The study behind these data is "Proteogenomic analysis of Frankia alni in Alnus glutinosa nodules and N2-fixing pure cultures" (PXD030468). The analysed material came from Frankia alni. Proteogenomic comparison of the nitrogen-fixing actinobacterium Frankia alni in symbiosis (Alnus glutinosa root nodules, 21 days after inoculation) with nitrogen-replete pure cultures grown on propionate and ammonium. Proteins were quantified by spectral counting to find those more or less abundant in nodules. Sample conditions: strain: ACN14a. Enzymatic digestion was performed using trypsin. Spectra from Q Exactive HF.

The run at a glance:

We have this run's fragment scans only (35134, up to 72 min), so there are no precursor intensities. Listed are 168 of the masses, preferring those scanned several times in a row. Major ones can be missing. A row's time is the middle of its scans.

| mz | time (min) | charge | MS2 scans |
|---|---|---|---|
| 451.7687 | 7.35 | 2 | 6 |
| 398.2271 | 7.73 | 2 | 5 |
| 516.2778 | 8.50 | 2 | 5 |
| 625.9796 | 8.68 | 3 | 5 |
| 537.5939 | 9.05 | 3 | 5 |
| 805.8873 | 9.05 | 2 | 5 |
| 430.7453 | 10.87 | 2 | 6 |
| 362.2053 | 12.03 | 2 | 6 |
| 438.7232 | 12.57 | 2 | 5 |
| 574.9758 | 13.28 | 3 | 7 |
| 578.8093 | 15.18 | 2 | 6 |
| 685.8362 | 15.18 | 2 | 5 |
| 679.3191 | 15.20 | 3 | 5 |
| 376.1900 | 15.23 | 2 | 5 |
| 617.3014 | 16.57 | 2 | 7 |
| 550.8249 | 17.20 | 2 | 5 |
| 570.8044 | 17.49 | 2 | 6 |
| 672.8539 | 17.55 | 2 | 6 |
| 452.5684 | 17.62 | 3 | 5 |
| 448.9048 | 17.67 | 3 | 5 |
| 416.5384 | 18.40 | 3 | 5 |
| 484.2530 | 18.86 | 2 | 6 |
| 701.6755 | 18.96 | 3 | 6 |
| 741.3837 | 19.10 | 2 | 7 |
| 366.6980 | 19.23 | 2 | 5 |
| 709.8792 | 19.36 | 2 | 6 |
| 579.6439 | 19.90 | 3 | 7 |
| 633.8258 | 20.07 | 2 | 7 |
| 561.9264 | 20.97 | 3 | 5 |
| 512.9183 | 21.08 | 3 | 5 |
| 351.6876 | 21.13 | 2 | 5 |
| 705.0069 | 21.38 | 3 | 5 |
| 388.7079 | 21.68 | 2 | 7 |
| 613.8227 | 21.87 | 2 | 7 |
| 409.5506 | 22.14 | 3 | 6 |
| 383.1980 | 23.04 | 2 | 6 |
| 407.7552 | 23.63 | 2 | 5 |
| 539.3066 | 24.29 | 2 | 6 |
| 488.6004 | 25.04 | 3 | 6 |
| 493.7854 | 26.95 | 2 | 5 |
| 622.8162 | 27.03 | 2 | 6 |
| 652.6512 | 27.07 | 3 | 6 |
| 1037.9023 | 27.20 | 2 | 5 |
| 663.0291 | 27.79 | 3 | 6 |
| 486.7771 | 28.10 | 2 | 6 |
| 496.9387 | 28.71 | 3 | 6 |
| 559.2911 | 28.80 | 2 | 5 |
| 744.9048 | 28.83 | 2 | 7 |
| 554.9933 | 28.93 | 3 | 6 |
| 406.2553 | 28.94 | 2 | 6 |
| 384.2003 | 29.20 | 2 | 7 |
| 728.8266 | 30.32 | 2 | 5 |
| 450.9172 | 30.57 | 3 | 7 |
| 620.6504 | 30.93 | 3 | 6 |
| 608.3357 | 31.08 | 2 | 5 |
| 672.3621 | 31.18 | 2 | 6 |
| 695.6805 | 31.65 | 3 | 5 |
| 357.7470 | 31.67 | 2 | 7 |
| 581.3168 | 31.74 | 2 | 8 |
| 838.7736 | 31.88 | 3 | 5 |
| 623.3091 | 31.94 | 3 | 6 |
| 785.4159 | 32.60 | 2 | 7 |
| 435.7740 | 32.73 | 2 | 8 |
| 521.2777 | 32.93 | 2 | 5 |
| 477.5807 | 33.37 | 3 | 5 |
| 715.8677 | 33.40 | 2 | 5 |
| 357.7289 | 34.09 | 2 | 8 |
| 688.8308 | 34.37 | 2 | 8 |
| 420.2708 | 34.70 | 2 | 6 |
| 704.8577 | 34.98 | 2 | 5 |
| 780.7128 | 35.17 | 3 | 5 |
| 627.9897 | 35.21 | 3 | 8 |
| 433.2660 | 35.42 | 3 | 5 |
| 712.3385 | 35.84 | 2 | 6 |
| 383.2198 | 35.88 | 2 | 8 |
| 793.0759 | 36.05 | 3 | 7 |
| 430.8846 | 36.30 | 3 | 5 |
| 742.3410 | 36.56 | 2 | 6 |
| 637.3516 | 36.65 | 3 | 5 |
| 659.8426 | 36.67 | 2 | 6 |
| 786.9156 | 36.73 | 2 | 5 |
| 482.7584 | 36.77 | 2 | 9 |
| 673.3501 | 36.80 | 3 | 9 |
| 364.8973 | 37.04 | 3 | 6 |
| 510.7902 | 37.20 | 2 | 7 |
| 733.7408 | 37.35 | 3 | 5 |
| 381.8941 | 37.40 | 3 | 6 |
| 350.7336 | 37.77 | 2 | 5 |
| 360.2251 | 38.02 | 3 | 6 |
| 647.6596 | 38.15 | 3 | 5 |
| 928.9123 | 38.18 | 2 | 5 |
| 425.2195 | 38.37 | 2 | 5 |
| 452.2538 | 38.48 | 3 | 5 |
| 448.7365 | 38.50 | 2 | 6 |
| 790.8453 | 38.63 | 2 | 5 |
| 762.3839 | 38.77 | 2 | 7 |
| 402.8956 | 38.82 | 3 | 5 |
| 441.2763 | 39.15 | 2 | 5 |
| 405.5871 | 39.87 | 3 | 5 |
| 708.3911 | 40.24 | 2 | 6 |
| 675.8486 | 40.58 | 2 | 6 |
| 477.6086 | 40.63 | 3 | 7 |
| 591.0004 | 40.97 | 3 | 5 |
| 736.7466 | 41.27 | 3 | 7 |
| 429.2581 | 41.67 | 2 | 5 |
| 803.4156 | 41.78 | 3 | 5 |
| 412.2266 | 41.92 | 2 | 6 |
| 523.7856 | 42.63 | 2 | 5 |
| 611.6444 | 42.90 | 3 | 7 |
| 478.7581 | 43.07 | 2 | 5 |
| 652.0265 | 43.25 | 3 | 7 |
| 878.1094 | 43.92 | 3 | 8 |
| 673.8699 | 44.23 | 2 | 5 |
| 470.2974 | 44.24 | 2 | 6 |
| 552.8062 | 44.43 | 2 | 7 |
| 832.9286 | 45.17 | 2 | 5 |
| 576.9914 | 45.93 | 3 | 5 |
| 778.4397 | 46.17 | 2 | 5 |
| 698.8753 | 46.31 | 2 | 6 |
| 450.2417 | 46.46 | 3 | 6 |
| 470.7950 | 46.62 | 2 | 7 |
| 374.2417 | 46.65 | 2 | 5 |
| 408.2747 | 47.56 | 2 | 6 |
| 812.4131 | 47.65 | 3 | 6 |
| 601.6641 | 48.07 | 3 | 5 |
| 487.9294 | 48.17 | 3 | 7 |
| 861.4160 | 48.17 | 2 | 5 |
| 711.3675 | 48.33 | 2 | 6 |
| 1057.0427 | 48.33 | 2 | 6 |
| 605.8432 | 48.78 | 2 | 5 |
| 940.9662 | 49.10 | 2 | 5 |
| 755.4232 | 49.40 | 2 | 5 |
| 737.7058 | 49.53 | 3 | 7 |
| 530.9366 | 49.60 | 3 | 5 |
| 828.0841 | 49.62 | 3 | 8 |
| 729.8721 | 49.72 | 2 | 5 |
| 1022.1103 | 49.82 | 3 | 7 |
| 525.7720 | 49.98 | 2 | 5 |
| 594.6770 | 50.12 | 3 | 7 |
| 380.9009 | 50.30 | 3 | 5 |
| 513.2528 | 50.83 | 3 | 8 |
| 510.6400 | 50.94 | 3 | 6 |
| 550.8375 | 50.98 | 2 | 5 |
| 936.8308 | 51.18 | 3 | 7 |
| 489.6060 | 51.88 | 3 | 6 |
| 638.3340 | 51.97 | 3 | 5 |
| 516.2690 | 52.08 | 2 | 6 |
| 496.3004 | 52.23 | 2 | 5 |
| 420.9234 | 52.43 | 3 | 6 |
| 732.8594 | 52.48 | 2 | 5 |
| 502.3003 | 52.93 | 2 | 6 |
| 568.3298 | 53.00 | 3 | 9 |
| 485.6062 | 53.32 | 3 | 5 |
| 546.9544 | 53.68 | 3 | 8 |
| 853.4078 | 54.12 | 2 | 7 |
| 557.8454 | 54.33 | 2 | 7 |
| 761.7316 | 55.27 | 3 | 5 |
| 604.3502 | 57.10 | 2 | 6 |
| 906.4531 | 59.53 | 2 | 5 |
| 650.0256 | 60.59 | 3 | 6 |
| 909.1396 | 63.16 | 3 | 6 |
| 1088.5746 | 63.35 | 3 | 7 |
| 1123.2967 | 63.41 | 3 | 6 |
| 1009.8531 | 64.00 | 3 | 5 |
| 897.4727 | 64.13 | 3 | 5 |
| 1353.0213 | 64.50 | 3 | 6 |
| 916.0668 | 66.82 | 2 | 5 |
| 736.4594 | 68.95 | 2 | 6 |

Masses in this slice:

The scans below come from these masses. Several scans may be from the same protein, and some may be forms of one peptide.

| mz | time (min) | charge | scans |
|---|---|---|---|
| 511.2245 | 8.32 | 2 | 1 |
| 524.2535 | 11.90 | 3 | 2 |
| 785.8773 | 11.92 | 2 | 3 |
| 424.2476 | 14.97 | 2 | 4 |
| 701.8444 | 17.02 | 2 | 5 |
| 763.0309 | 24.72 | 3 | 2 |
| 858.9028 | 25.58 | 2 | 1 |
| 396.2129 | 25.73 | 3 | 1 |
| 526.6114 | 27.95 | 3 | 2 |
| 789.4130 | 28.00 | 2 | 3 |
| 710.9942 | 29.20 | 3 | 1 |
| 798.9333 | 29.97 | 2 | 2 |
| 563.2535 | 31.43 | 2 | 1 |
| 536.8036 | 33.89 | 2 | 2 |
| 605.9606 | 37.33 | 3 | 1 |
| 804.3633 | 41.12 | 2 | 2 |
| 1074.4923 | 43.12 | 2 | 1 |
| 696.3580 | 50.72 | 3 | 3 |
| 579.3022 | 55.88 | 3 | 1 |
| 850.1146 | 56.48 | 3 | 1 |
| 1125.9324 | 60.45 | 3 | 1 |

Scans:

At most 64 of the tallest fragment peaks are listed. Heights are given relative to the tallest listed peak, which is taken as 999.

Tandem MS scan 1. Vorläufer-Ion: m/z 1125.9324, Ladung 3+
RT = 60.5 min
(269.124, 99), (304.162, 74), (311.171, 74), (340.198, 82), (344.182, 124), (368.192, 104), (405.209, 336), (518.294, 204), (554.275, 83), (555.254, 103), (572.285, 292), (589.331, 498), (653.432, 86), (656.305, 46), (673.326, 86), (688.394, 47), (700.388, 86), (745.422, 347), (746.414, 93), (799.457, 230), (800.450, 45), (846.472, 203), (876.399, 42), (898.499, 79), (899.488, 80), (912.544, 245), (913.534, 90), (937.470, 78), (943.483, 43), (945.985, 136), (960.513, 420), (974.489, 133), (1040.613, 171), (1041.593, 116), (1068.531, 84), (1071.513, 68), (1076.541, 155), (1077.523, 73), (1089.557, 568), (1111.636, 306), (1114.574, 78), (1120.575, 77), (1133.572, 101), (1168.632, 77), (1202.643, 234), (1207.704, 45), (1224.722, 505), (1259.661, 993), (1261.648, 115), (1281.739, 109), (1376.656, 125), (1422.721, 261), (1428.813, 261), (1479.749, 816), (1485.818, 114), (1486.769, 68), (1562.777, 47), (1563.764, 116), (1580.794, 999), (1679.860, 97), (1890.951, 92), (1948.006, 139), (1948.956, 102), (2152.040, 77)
Assigned peaks: 304.162 y2 +ER, 405.209 y3 +T, 518.294 y4 +L, 589.331 y5 +A, 688.394 y6 +V, 745.422 y7 +G, 846.472 y8 +T, 960.513 y9 +N, 1089.557 y10 +E, 1202.643 y11 +L, 1259.661 y12 +G, 1422.721 y13 +Y, 1479.749 y14 +G, 1580.794 y15 +T, 1679.860 y16 +V, 1890.951 y18 +PN, 945.985 y18 2+, 1948.006 y19 +G, 974.489 y19 2+, 2152.040 y21 +GF, 1076.541 y21 2+, 572.285 b5, 700.388 b6 +K, 799.457 b7 +V, 912.544 b8 +L, 1040.613 b9 +Q, 1111.636 b10 +A, 1224.722 b11 +I, 1281.739 b12 +G, 1428.813 b13 +F, 1485.818 b14 +G, 898.499 b17 2+ +PNV, 943.483 y9-NH3, 1562.777 y15-H2O, 1563.764 y15-NH3, 937.470 y18-NH3 2+, 554.275 b5-H2O, 1207.704 b11-NH3, 269.124 internal GPN, 311.171 internal PNV, 344.182 internal LET, 368.192 internal GPNV
Putative peptide: VLETEKVLQAIGFGPNVTGYGLENTGVALTER (99%)
From: Dihydrolipoyl dehydrogenase (lpd, Q0RJR2)

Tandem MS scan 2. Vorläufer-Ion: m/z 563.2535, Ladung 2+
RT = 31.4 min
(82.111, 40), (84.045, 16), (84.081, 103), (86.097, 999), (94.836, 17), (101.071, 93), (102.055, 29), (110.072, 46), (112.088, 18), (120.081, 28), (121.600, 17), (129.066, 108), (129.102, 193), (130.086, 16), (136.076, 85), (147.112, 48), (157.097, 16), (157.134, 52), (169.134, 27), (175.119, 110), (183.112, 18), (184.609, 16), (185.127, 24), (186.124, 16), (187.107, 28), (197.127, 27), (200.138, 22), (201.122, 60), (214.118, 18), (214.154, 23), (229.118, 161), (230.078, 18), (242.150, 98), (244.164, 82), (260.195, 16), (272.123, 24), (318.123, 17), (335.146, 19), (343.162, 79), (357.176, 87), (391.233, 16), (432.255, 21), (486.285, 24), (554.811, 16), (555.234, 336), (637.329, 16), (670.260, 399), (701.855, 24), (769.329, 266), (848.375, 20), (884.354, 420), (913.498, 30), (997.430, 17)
Assigned peaks: 175.119 y1 +R, 335.146 y2 +C[+57.0215], 555.234 y4 +GY, 670.260 y5 +D, 769.329 y6 +V, 884.354 y7 +D, 997.430 y8 +I, 129.066 b2 +GA, 242.150 b3 +I, 357.176 b4 +D, 318.123 y2-NH3, 101.071 a2, 214.154 a3, 157.134 internal AI-CO, 185.127 internal AI, 201.122 internal ID-CO, 229.118 internal ID, 272.123 internal VDG, 86.097 imm. L/I, 112.088 imm. R-NH3, 136.076 imm. Y
Putative peptide: GAIDVDGYC[+57.0215]R (99%)
From: Dihydrolipoyl dehydrogenase (lpd, Q0RJR2)

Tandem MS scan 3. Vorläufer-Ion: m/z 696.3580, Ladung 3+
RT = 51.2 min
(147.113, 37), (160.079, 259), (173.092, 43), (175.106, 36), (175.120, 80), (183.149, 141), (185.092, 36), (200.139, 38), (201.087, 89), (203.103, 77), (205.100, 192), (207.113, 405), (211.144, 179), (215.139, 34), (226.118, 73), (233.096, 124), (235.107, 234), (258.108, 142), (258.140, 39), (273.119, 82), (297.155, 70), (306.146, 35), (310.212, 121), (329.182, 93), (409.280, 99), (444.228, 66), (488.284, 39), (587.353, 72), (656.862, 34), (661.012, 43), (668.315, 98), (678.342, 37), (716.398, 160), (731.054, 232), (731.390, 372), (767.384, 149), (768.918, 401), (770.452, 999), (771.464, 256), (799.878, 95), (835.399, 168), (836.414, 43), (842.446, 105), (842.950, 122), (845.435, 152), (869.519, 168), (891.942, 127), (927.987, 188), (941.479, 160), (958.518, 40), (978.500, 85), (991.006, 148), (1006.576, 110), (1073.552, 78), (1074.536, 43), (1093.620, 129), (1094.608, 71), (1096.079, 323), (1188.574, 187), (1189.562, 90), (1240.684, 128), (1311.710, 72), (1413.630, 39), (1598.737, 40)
Assigned peaks: 175.120 y1 +R, 770.452 y7, 869.519 y8 +V, 1006.576 y9 +H, 1093.620 y10 +S, 1240.684 y11 +F, 1311.710 y12 +A, 768.918 y14 2+ +PQ, 842.446 y15 2+ +F, 927.987 y17 2+ +GN, 978.500 y18 2+ +T, 233.096 b2 +MT, 444.228 y4-NH3, 205.100 a2, 273.119 internal TGN, 297.155 internal PQA, 306.146 internal AFS, 310.212 internal VPL, 409.280 internal VPLV, 668.315 internal PQAFSH, 842.950 y15 2+ iso1
Putative peptide: MTGNFPQAFSHVPLVNTAR (99%)
From: Trehalase (FRAAL4527, Q0RH64)

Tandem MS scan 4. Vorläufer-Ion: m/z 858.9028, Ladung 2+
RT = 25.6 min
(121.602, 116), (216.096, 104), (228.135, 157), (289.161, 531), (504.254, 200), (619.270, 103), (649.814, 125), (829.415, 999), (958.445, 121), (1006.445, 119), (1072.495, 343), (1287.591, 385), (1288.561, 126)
Assigned peaks: 504.254 y4, 619.270 y5 +D, 829.415 y7 +PL, 958.445 y8 +E, 1072.495 y9 +N, 1287.591 y11 +SQ, 228.135 b3 +VAG, 216.096 internal SQ
Putative peptide: VAGAMSQNEPLDSNQR (90%)
From: 3-hydroxyacyl-CoA dehydrogenase (FRAAL3974, Q0RIQ1)

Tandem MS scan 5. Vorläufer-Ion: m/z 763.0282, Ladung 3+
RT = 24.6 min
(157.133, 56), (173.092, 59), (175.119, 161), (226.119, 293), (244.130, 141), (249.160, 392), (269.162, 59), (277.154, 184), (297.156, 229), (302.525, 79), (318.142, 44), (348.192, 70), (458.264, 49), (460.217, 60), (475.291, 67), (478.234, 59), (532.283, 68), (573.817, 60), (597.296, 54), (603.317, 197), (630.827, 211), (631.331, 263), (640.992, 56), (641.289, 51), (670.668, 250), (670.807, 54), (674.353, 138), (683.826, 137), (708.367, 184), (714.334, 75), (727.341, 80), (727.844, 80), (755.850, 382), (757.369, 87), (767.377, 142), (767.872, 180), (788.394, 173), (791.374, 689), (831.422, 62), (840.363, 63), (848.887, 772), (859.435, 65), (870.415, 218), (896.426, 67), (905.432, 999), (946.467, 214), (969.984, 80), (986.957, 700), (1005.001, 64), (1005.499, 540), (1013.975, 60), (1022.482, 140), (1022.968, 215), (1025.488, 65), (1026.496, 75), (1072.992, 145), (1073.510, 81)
Assigned peaks: 175.119 y1 +R, 870.415 y7, 683.826 y12 2+, 727.341 y13 2+ +S, 755.850 y14 2+ +G, 791.374 y15 2+ +A, 848.887 y16 2+ +D, 905.432 y17 2+ +L, 986.957 y18 2+ +Y, 1022.482 y19 2+ +A, 1072.992 y20 2+ +T, 244.130 b3 +AAT, 478.234 b5 +AY, 840.363 y16-NH3 2+, 896.426 y17-H2O 2+, 1013.975 y19-NH3 2+, 226.119 b3-H2O, 297.156 b4-H2O, 460.217 b5-H2O, 173.092 internal AT, 249.160 internal YL-CO, 277.154 internal YL, 348.192 internal AYL, 727.844 y13 2+ iso1
Putative peptide: AATAYLDAGSGPVQDSHEGERR (99%)
From: Oxidoreductase (FRAAL6601, Q0RBG2)

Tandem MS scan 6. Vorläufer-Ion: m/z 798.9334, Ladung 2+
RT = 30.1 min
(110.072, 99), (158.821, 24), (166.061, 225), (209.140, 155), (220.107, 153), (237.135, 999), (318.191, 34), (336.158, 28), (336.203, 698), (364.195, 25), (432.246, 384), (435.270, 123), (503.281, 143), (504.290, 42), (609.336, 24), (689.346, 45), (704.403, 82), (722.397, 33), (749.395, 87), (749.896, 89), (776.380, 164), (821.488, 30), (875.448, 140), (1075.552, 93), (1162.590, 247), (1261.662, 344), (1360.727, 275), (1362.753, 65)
Assigned peaks: 432.246 y4, 503.281 y5 +A, 689.346 y7 +GE, 776.380 y8 +S, 875.448 y9 +V, 1075.552 y11 +SL, 1162.590 y12 +S, 1261.662 y13 +V, 1360.727 y14 +V, 749.395 y15 2+ +H, 237.135 b2 +VH, 336.203 b3 +V, 435.270 b4 +V, 609.336 b6 +SS, 821.488 b8 +LV, 318.191 b3-H2O, 504.290 b5-H2O, 704.403 b7-H2O, 209.140 a2, 110.072 imm. H, 749.896 y15 2+ iso1
Putative peptide: VHVVSSLVSGEAPSTK (99%)
From: Large ribosomal subunit protein uL4 (rplD, Q0RRS0)

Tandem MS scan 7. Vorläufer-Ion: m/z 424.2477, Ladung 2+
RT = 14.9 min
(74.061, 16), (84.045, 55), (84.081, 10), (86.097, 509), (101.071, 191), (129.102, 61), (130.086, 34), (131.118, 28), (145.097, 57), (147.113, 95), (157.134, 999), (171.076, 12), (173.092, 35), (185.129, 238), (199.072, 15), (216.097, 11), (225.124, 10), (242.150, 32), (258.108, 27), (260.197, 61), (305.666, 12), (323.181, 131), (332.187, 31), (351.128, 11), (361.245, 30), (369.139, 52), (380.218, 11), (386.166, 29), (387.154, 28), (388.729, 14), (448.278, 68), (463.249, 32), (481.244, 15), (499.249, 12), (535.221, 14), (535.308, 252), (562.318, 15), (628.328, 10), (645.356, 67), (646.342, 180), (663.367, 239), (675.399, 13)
Assigned peaks: -
Putative peptide: unassigned

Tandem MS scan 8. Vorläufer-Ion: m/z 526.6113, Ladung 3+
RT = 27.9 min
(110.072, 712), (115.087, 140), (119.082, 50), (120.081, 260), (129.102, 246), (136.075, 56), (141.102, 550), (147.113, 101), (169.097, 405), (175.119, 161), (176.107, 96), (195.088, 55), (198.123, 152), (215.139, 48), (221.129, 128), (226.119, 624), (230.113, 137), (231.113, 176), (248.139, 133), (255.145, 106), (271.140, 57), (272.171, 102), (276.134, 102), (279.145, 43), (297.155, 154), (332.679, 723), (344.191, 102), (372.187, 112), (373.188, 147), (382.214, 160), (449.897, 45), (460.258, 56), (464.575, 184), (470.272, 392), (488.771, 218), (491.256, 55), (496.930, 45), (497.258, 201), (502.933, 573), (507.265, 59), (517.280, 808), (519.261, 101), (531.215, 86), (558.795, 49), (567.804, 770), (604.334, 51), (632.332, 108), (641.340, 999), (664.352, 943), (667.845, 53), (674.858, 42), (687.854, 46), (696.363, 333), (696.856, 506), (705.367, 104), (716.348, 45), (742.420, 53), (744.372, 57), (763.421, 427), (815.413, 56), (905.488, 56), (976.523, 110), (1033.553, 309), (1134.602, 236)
Assigned peaks: 175.119 y1 +R, 272.171 y2 +P, 470.272 y4 +PT, 664.352 y6 +HG, 332.679 y6 2+, 763.421 y7 +V, 382.214 y7 2+, 460.258 y9 2+ +GV, 976.523 y10 +G, 488.771 y10 2+, 1033.553 y11 +G, 517.280 y11 2+, 1134.602 y12 +T, 567.804 y12 2+, 641.340 y13 2+ +F, 705.367 y14 2+ +Q, 502.933 y15 3+ +P, 169.097 b2 +AP, 297.155 b3 +Q, 255.145 y2-NH3, 558.795 y12-H2O 2+, 632.332 y13-H2O 2+, 696.363 y14-H2O 2+, 696.856 y14-NH3 2+, 279.145 b3-H2O, 141.102 a2, 195.088 internal HG, 198.123 internal PQ-CO, 226.119 internal PQ, 248.139 internal QF-CO, 271.140 internal GGGV, 276.134 internal QF, 373.188 internal PQF, 110.072 imm. H, 120.081 imm. F
Putative peptide: APQFTGGGVVHGPTPR (99%)
From: Large ribosomal subunit protein uL4 (rplD, Q0RRS0)

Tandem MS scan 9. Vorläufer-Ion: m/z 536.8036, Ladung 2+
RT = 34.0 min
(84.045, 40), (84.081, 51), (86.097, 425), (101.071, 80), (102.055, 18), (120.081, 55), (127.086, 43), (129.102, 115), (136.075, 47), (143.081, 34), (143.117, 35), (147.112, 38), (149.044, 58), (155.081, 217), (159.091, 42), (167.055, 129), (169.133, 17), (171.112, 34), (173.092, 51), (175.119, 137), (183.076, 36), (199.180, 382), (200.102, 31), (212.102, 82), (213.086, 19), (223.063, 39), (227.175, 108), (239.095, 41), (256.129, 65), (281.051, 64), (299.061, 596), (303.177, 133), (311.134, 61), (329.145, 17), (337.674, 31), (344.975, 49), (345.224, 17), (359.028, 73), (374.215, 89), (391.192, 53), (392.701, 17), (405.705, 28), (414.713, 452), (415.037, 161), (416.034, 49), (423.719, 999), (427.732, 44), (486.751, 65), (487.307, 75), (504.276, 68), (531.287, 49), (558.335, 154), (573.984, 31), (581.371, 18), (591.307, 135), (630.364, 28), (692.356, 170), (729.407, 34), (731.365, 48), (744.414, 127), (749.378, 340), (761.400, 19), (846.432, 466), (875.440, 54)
Assigned peaks: 175.119 y1 +R, 391.192 y3 +SE, 504.276 y4 +L, 591.307 y5 +S, 692.356 y6 +T, 749.378 y7 +G, 846.432 y8 +P, 423.719 y8 2+, 227.175 b2 +LL, 337.674 y6-H2O 2+, 731.365 y7-H2O, 414.713 y8-H2O 2+, 199.180 a2, 127.086 internal PG-CO, 155.081 internal PG, 256.129 internal PGT, 84.045 imm. E-H2O, 86.097 imm. L/I, 102.055 imm. E
Putative peptide: LLPGTSLSER (99%)
From: Dihydrolipoyl dehydrogenase (lpd, Q0RJR2)

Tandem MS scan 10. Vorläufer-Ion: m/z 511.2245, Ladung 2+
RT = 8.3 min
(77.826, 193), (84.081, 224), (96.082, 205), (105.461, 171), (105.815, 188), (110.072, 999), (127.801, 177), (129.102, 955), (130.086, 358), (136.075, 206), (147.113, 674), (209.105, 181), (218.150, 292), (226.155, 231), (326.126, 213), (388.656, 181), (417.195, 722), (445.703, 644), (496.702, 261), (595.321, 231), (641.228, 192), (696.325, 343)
Assigned peaks: 147.113 y1 +K, 218.150 y2 +A, 696.325 y6, 417.195 y7 2+ +H, 445.703 y8 2+ +G, 326.126 b3 +MGH, 641.228 b6 +ADE, 129.102 y1-H2O, 130.086 y1-NH3, 209.105 internal HA, 84.081 imm. K-NH3, 110.072 imm. H, 136.075 imm. Y
Putative peptide: MGHADEYAK (99%)
From: 3-hydroxyacyl-CoA dehydrogenase (FRAAL3974, Q0RIQ1)

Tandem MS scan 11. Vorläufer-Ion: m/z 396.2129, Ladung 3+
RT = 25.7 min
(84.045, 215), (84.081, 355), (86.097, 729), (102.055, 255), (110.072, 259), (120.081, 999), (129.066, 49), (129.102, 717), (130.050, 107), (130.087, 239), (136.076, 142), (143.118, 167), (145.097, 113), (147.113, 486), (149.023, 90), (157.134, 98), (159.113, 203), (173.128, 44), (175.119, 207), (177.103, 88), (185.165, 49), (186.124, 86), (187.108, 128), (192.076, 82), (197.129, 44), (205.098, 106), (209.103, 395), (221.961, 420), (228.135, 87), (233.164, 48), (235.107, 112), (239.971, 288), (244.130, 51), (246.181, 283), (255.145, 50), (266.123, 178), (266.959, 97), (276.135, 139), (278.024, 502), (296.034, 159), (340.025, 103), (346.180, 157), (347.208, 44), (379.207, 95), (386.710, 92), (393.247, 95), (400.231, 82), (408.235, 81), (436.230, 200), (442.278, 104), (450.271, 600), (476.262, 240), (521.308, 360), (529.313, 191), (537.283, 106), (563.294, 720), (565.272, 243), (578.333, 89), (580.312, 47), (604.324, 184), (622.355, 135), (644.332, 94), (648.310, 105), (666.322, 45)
Assigned peaks: 147.113 y1 +K, 246.181 y2 +V, 393.247 y3 +F, 197.129 y3 2+, 450.271 y4 +G, 521.308 y5 +A, 622.355 y6 +T, 209.103 b2 +AH, 266.123 b3 +G, 379.207 b4 +L, 436.230 b5 +G, 565.272 b6 +E, 666.322 b7 +T, 129.102 y1-H2O, 130.087 y1-NH3, 648.310 b7-H2O, 408.235 a5, 129.066 internal AG, 177.103 internal GF-CO, 205.098 internal GF, 228.135 internal GLG, 276.135 internal AGF, 84.045 imm. E-H2O, 84.081 imm. K-NH3, 86.097 imm. L/I, 102.055 imm. E, 110.072 imm. H, 120.081 imm. F
Putative peptide: AHGLGETAGFVK (99%)
From: Dihydrolipoyl dehydrogenase (lpd, Q0RJR2)

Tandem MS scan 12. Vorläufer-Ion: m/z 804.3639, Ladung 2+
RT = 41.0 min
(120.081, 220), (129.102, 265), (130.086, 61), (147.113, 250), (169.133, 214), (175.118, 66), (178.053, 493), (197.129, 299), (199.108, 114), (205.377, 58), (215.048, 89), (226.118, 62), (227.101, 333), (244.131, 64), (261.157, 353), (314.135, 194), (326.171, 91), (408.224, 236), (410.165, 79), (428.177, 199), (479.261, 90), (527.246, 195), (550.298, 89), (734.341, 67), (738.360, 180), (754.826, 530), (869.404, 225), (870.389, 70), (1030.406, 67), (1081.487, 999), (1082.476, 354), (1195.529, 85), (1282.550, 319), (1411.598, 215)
Assigned peaks: -
Putative peptide: unassigned

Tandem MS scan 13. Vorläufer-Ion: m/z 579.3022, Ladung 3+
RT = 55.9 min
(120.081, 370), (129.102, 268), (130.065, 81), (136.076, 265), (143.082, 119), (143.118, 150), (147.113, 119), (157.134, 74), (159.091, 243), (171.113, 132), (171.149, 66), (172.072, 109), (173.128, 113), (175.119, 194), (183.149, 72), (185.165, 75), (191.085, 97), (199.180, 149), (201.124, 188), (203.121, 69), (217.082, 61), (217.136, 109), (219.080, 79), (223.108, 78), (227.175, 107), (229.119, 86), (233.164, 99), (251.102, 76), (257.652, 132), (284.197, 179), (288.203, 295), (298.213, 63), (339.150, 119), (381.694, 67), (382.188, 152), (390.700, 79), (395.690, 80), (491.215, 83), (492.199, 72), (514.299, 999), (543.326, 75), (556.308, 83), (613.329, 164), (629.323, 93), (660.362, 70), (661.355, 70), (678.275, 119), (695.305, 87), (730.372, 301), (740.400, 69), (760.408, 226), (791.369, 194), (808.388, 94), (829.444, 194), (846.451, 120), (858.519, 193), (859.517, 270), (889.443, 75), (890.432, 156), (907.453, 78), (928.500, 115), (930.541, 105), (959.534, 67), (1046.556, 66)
Assigned peaks: 175.119 y1 +R, 288.203 y2 +L, 514.299 y4 +PE, 257.652 y4 2+, 629.323 y5 +D, 730.372 y6 +T, 829.444 y7 +V, 928.500 y8 +V, 695.305 b5, 808.388 b6 +I, 907.453 b7 +V, 491.215 b4-H2O, 492.199 b4-NH3, 678.275 b5-NH3, 339.150 b5-H2O 2+, 395.690 b6-H2O 2+, 889.443 b7-H2O, 890.432 b7-NH3, 173.128 internal VT-CO, 201.124 internal VT, 217.082 internal TD, 159.091 imm. W
Putative peptide: QGWHWIVVTDPELR (99%)
From: Oxidoreductase (FRAAL6601, Q0RBG2)

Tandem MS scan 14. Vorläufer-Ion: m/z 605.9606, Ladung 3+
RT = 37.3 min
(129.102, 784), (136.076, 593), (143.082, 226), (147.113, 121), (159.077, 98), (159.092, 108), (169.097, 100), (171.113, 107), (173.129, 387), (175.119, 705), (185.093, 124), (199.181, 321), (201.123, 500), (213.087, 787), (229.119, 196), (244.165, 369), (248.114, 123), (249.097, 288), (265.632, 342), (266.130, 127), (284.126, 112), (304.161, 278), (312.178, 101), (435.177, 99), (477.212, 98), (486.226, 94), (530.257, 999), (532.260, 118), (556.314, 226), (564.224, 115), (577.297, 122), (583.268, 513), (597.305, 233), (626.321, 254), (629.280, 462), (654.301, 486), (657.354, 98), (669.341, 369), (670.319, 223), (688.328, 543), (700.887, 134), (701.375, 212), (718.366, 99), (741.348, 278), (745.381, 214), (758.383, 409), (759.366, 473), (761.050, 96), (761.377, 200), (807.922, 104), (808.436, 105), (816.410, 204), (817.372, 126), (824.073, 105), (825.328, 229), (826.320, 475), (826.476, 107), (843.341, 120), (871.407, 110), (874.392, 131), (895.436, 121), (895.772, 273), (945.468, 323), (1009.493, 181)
Assigned peaks: 175.119 y1 +R, 312.178 y2 +H, 629.280 y5 +GME, 871.407 y7 +IE, 577.297 b5, 745.381 b7 +PA, 945.468 b9 +AE, 688.328 b13 2+
Putative peptide: KFSDVPAAEIEGMEHR (99%)
From: DSBA-like thioredoxin domain-containing protein (FRAAL3712, Q0RJF7)

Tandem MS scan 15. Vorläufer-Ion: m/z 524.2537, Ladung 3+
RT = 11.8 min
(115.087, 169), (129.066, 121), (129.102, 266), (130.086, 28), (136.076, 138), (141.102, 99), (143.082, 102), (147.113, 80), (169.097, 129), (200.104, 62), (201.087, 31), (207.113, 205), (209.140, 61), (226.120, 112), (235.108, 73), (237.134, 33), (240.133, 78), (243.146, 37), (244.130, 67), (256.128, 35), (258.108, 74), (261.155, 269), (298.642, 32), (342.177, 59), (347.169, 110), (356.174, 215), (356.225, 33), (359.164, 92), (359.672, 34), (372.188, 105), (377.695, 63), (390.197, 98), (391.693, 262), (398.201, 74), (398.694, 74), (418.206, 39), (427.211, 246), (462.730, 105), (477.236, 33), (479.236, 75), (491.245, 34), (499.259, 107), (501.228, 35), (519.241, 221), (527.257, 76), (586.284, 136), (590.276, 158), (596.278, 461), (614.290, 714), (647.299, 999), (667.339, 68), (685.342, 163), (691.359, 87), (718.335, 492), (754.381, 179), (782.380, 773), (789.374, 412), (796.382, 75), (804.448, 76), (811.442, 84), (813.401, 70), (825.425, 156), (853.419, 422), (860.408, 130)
Assigned peaks: 147.113 y1 +K, 261.155 y2 +N, 390.197 y3 +E, 519.241 y4 +E, 590.276 y5 +A, 647.299 y6 +G, 718.335 y7 +A, 359.672 y7 2+, 789.374 y8 +A, 860.408 y9 +A, 479.236 y10 2+ +P, 359.164 b3 +DSR, 527.257 b5 +PA, 614.290 b6 +S, 356.174 b7 2+ +P, 782.380 b8 +A, 391.693 b8 2+, 853.419 b9 +A, 427.211 b9 2+, 462.730 b10 2+ +A, 491.245 b11 2+ +G, 129.102 y1-H2O, 130.086 y1-NH3, 243.146 y2-H2O, 244.130 y2-NH3, 372.188 y3-H2O, 501.228 y4-H2O, 596.278 b6-H2O, 298.642 b6-H2O 2+, 347.169 b7-H2O 2+, 418.206 b9-H2O 2+, 499.259 a5, 754.381 a8, 825.425 a9, 115.087 internal AA-CO, 129.066 internal AG, 141.102 internal PA-CO, 143.082 internal AA, 169.097 internal PA, 200.104 internal AAG, 201.087 internal AE, 240.133 internal PAA, 256.128 internal PAS, 258.108 internal GAE
Putative peptide: DSRPASPAAAGAEENK (99%)
From: Large ribosomal subunit protein uL4 (rplD, Q0RRS0)

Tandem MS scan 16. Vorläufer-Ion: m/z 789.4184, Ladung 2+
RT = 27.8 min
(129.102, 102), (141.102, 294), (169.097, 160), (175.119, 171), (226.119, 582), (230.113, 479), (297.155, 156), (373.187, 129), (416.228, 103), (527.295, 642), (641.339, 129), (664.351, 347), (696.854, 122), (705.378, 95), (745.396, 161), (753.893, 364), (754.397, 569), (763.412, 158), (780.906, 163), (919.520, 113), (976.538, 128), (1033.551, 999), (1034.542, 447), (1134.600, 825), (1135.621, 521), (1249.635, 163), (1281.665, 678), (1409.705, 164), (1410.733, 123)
The same neutral mass as scan 8, at another charge and at about the same time. Recurring here: that scan's b3, y1, y6, y7, y10, y11, y12 and y13 2+.
Assigned peaks: 175.119 y1 +R, 527.295 y5, 664.351 y6 +H, 763.412 y7 +V, 919.520 y9 +GV, 976.538 y10 +G, 1033.551 y11 +G, 1134.600 y12 +T, 1281.665 y13 +F, 641.339 y13 2+, 753.893 y15 2+ +PQ, 169.097 b2 +AP, 297.155 b3 +Q, 696.854 y14-NH3 2+, 141.102 a2, 780.906 precursor-NH3 2+, 226.119 internal PQ, 373.187 internal PQF, 754.397 y15 2+ iso1
Putative peptide: APQFTGGGVVHGPTPR (90%)
From: Large ribosomal subunit protein uL4 (rplD, Q0RRS0)

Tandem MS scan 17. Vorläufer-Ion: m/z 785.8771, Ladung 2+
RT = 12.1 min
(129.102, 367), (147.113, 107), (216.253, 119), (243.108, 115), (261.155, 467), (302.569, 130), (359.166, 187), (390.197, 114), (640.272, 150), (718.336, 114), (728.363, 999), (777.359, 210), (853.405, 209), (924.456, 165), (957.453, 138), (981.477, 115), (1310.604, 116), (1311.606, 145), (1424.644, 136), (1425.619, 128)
The same neutral mass as scan 15, at another charge and at about the same time. The peaks in common include that scan's b3, b9, y1, y2, y3 and y7.
Assigned peaks: 147.113 y1 +K, 261.155 y2 +N, 390.197 y3 +E, 718.336 y7, 957.453 y10 +PAA, 728.363 y15 2+, 359.166 b3 +DSR, 853.405 b9, 924.456 b10 +A, 981.477 b11 +G, 1310.604 b14 +AEE, 1424.644 b15 +N, 129.102 y1-H2O, 777.359 precursor-NH3 2+, 1311.606 b14 iso1
Putative peptide: DSRPASPAAAGAEENK (99%)
From: Large ribosomal subunit protein uL4 (rplD, Q0RRS0)

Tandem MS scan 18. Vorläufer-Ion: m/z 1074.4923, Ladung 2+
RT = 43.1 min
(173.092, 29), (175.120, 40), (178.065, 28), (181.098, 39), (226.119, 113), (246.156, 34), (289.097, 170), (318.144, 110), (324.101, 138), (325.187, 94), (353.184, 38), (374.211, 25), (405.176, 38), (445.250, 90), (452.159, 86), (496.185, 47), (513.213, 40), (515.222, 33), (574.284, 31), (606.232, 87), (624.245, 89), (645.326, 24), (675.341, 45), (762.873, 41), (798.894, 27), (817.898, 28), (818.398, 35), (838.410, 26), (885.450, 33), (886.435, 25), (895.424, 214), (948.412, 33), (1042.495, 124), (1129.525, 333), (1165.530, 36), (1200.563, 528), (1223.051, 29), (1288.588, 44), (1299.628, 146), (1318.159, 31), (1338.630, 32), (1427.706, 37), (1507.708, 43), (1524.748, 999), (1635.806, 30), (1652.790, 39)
Assigned peaks: 175.120 y1 +R, 246.156 y2 +A, 374.211 y3 +Q, 445.250 y4 +A, 675.341 y6 +TE, 838.410 y7 +Y, 895.424 y8 +G, 1042.495 y9 +F, 1129.525 y10 +S, 1200.563 y11 +A, 1299.628 y12 +V, 1427.706 y13 +Q, 1524.748 y14 +P, 762.873 y14 2+, 1652.790 y15 +Q, 173.092 b2 +AT, 496.185 b4 +YC[+57.0215], 624.245 b5 +Q, 948.412 b8 +PQV, 1507.708 y14-NH3, 817.898 y15-H2O 2+, 818.398 y15-NH3 2+, 318.144 b3-H2O, 606.232 b5-H2O, 226.119 internal QP, 289.097 internal C[+57.0215]Q, 324.101 internal YC[+57.0215], 325.187 internal PQV, 452.159 internal YC[+57.0215]Q
Putative peptide: ATYC[+57.0215]QPQVASFGYTEAQAR (99%)
From: Dihydrolipoyl dehydrogenase (lpd, Q0RJR2)

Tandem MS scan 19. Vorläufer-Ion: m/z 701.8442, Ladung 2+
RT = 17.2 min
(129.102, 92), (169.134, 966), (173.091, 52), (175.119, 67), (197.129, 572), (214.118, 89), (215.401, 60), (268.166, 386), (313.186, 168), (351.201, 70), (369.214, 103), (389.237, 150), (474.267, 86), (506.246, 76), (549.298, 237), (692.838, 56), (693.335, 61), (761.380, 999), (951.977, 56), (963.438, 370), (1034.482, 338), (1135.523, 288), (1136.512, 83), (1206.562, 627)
Assigned peaks: 175.119 y1 +R, 549.298 y5, 761.380 y7 +PD, 963.438 y9 +SD, 1034.482 y10 +A, 1135.523 y11 +T, 1206.562 y12 +A, 197.129 b2 +PV, 268.166 b3 +A, 369.214 b4 +T, 351.201 b4-H2O, 169.134 a2, 692.838 precursor-H2O 2+, 693.335 precursor-NH3 2+, 173.091 internal AT
Putative peptide: PVATASDPDATTTR (99%)
From: Large ribosomal subunit protein uL4 (rplD, Q0RRS0)

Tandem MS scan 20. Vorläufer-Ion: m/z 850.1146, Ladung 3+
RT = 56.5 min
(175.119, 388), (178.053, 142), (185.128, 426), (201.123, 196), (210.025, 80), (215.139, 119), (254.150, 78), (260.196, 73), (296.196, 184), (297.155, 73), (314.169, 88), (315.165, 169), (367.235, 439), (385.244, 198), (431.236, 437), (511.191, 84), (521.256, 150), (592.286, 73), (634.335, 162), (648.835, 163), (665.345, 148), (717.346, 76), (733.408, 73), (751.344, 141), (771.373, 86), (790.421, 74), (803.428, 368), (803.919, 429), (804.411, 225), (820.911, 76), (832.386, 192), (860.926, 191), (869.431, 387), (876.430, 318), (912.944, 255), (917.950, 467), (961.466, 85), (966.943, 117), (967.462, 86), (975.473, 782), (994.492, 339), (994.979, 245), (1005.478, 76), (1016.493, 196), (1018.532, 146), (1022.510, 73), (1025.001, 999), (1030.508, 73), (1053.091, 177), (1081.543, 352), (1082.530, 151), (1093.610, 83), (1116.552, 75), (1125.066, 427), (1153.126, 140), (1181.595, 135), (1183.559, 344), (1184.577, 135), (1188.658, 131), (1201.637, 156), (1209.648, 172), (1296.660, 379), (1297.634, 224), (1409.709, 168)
Assigned peaks: 175.119 y1 +R, 431.236 y4 +GAQ, 665.345 y12 2+, 803.428 y14 2+ +YI, 860.926 y15 2+ +D, 917.950 y16 2+ +N, 975.473 y17 2+ +D, 1025.001 y18 2+ +V, 1081.543 y19 2+ +I, 1125.066 y20 2+ +S, 1181.595 y21 2+ +L, 185.128 b2 +LA, 385.244 b4 +LS, 966.943 y17-NH3 2+, 1016.493 y18-NH3 2+, 1116.552 y20-NH3 2+, 367.235 b4-H2O, 201.123 internal LS, 215.139 internal TI
Putative peptide: LALSIVDNDYINGETIRIDGAQR at M+2 (99%)
From: 3-hydroxyacyl-CoA dehydrogenase (FRAAL3974, Q0RIQ1)

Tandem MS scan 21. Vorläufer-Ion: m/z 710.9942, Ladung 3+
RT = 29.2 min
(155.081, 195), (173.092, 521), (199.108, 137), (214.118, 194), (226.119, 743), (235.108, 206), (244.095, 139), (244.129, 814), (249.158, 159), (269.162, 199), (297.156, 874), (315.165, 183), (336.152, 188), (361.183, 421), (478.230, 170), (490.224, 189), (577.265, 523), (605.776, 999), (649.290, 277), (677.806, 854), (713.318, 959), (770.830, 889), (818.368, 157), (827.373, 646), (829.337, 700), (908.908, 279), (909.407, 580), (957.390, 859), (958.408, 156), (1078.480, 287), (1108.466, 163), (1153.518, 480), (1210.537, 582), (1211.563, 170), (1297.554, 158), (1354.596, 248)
Against scan 5, the neutral mass is about 156.10 Da lighter. The peaks in common include that scan's b3 and b5. Moved by the same mass, divided by the ion's charge: that scan's y12 2+ to 605.776 (y11 2+ here), y13 2+ to 649.290 (y12 2+ here), y14 2+ to 677.806 (y13 2+ here), y15 2+ to 713.318 (y14 2+ here), y16 2+ to 770.830 (y15 2+ here).
Assigned peaks: 361.183 y3 +GER, 490.224 y4 +E, 829.337 y7 +DSH, 957.390 y8 +Q, 1153.518 y10 +PV, 577.265 y10 2+, 1210.537 y11 +G, 605.776 y11 2+, 649.290 y12 2+ +S, 1354.596 y13 +G, 677.806 y13 2+, 713.318 y14 2+ +A, 770.830 y15 2+ +D, 827.373 y16 2+ +L, 908.908 y17 2+ +Y, 244.129 b3 +AAT, 315.165 b4 +A, 478.230 b5 +Y, 818.368 y16-H2O 2+, 226.119 b3-H2O, 297.156 b4-H2O, 155.081 internal GP, 173.092 internal AT, 235.108 internal AY, 336.152 internal TAY, 909.407 y17 2+ iso1
Putative peptide: AATAYLDAGSGPVQDSHEGER (99%)
From: Oxidoreductase (FRAAL6601, Q0RBG2)

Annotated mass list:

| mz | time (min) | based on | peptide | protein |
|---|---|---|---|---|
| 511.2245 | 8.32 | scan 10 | MGHADEYAK | 3-hydroxyacyl-CoA dehydrogenase (Q0RIQ1) |
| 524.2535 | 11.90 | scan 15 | DSRPASPAAAGAEENK | rplD |
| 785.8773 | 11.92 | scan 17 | DSRPASPAAAGAEENK | rplD |
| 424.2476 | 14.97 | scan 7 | unknown | - |
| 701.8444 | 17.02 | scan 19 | PVATASDPDATTTR | rplD |
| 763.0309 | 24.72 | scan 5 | AATAYLDAGSGPVQDSHEGERR | Oxidoreductase (Q0RBG2) |
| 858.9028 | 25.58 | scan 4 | VAGAMSQNEPLDSNQR | 3-hydroxyacyl-CoA dehydrogenase (Q0RIQ1) |
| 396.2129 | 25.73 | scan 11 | AHGLGETAGFVK | lpd |
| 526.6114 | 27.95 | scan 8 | APQFTGGGVVHGPTPR | rplD |
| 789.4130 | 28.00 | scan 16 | APQFTGGGVVHGPTPR | rplD |
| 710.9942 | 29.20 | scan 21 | AATAYLDAGSGPVQDSHEGER | Oxidoreductase (Q0RBG2) |
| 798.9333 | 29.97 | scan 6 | VHVVSSLVSGEAPSTK | rplD |
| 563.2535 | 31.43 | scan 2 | GAIDVDGYC[+57.0215]R | lpd |
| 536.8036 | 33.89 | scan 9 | LLPGTSLSER | lpd |
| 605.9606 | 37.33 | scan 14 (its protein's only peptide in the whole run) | KFSDVPAAEIEGMEHR | DSBA-like thioredoxin domain-containing protein (Q0RJF7) (rests on one peptide) |
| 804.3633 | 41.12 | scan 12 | unknown | - |
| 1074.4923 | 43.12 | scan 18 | ATYC[+57.0215]QPQVASFGYTEAQAR | lpd |
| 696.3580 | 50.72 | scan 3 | MTGNFPQAFSHVPLVNTAR | Trehalase (Q0RH64) |
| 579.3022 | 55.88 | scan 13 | QGWHWIVVTDPELR | Oxidoreductase (Q0RBG2) |
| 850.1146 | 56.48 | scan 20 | LALSIVDNDYINGETIRIDGAQR at M+2 | 3-hydroxyacyl-CoA dehydrogenase (Q0RIQ1) |
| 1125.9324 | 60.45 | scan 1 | VLETEKVLQAIGFGPNVTGYGLENTGVALTER | lpd |

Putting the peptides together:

- Scans 1, 2, 9, 11 and 18: 5 peptides of Dihydrolipoyl dehydrogenase (lpd, Q0RJR2). These scans cover residues 134-143, 244-285, 334-352 and 371-382 of its 450 residues.
- Scans 4, 10 and 20: 3 peptides of 3-hydroxyacyl-CoA dehydrogenase (FRAAL3974, Q0RIQ1). These scans cover residues 105-120 and 200-231 of its 234 residues.
- Scans 5, 13 and 21: 3 peptides of Oxidoreductase (FRAAL6601, Q0RBG2). These scans cover residues 50-63 and 73-94 of its 215 residues.
- Scans 6, 8, 15, 16, 17 and 19: 4 peptides of Large ribosomal subunit protein uL4 (rplD, Q0RRS0). These scans cover residues 3-16, 94-109, 137-152 and 221-236 of its 236 residues.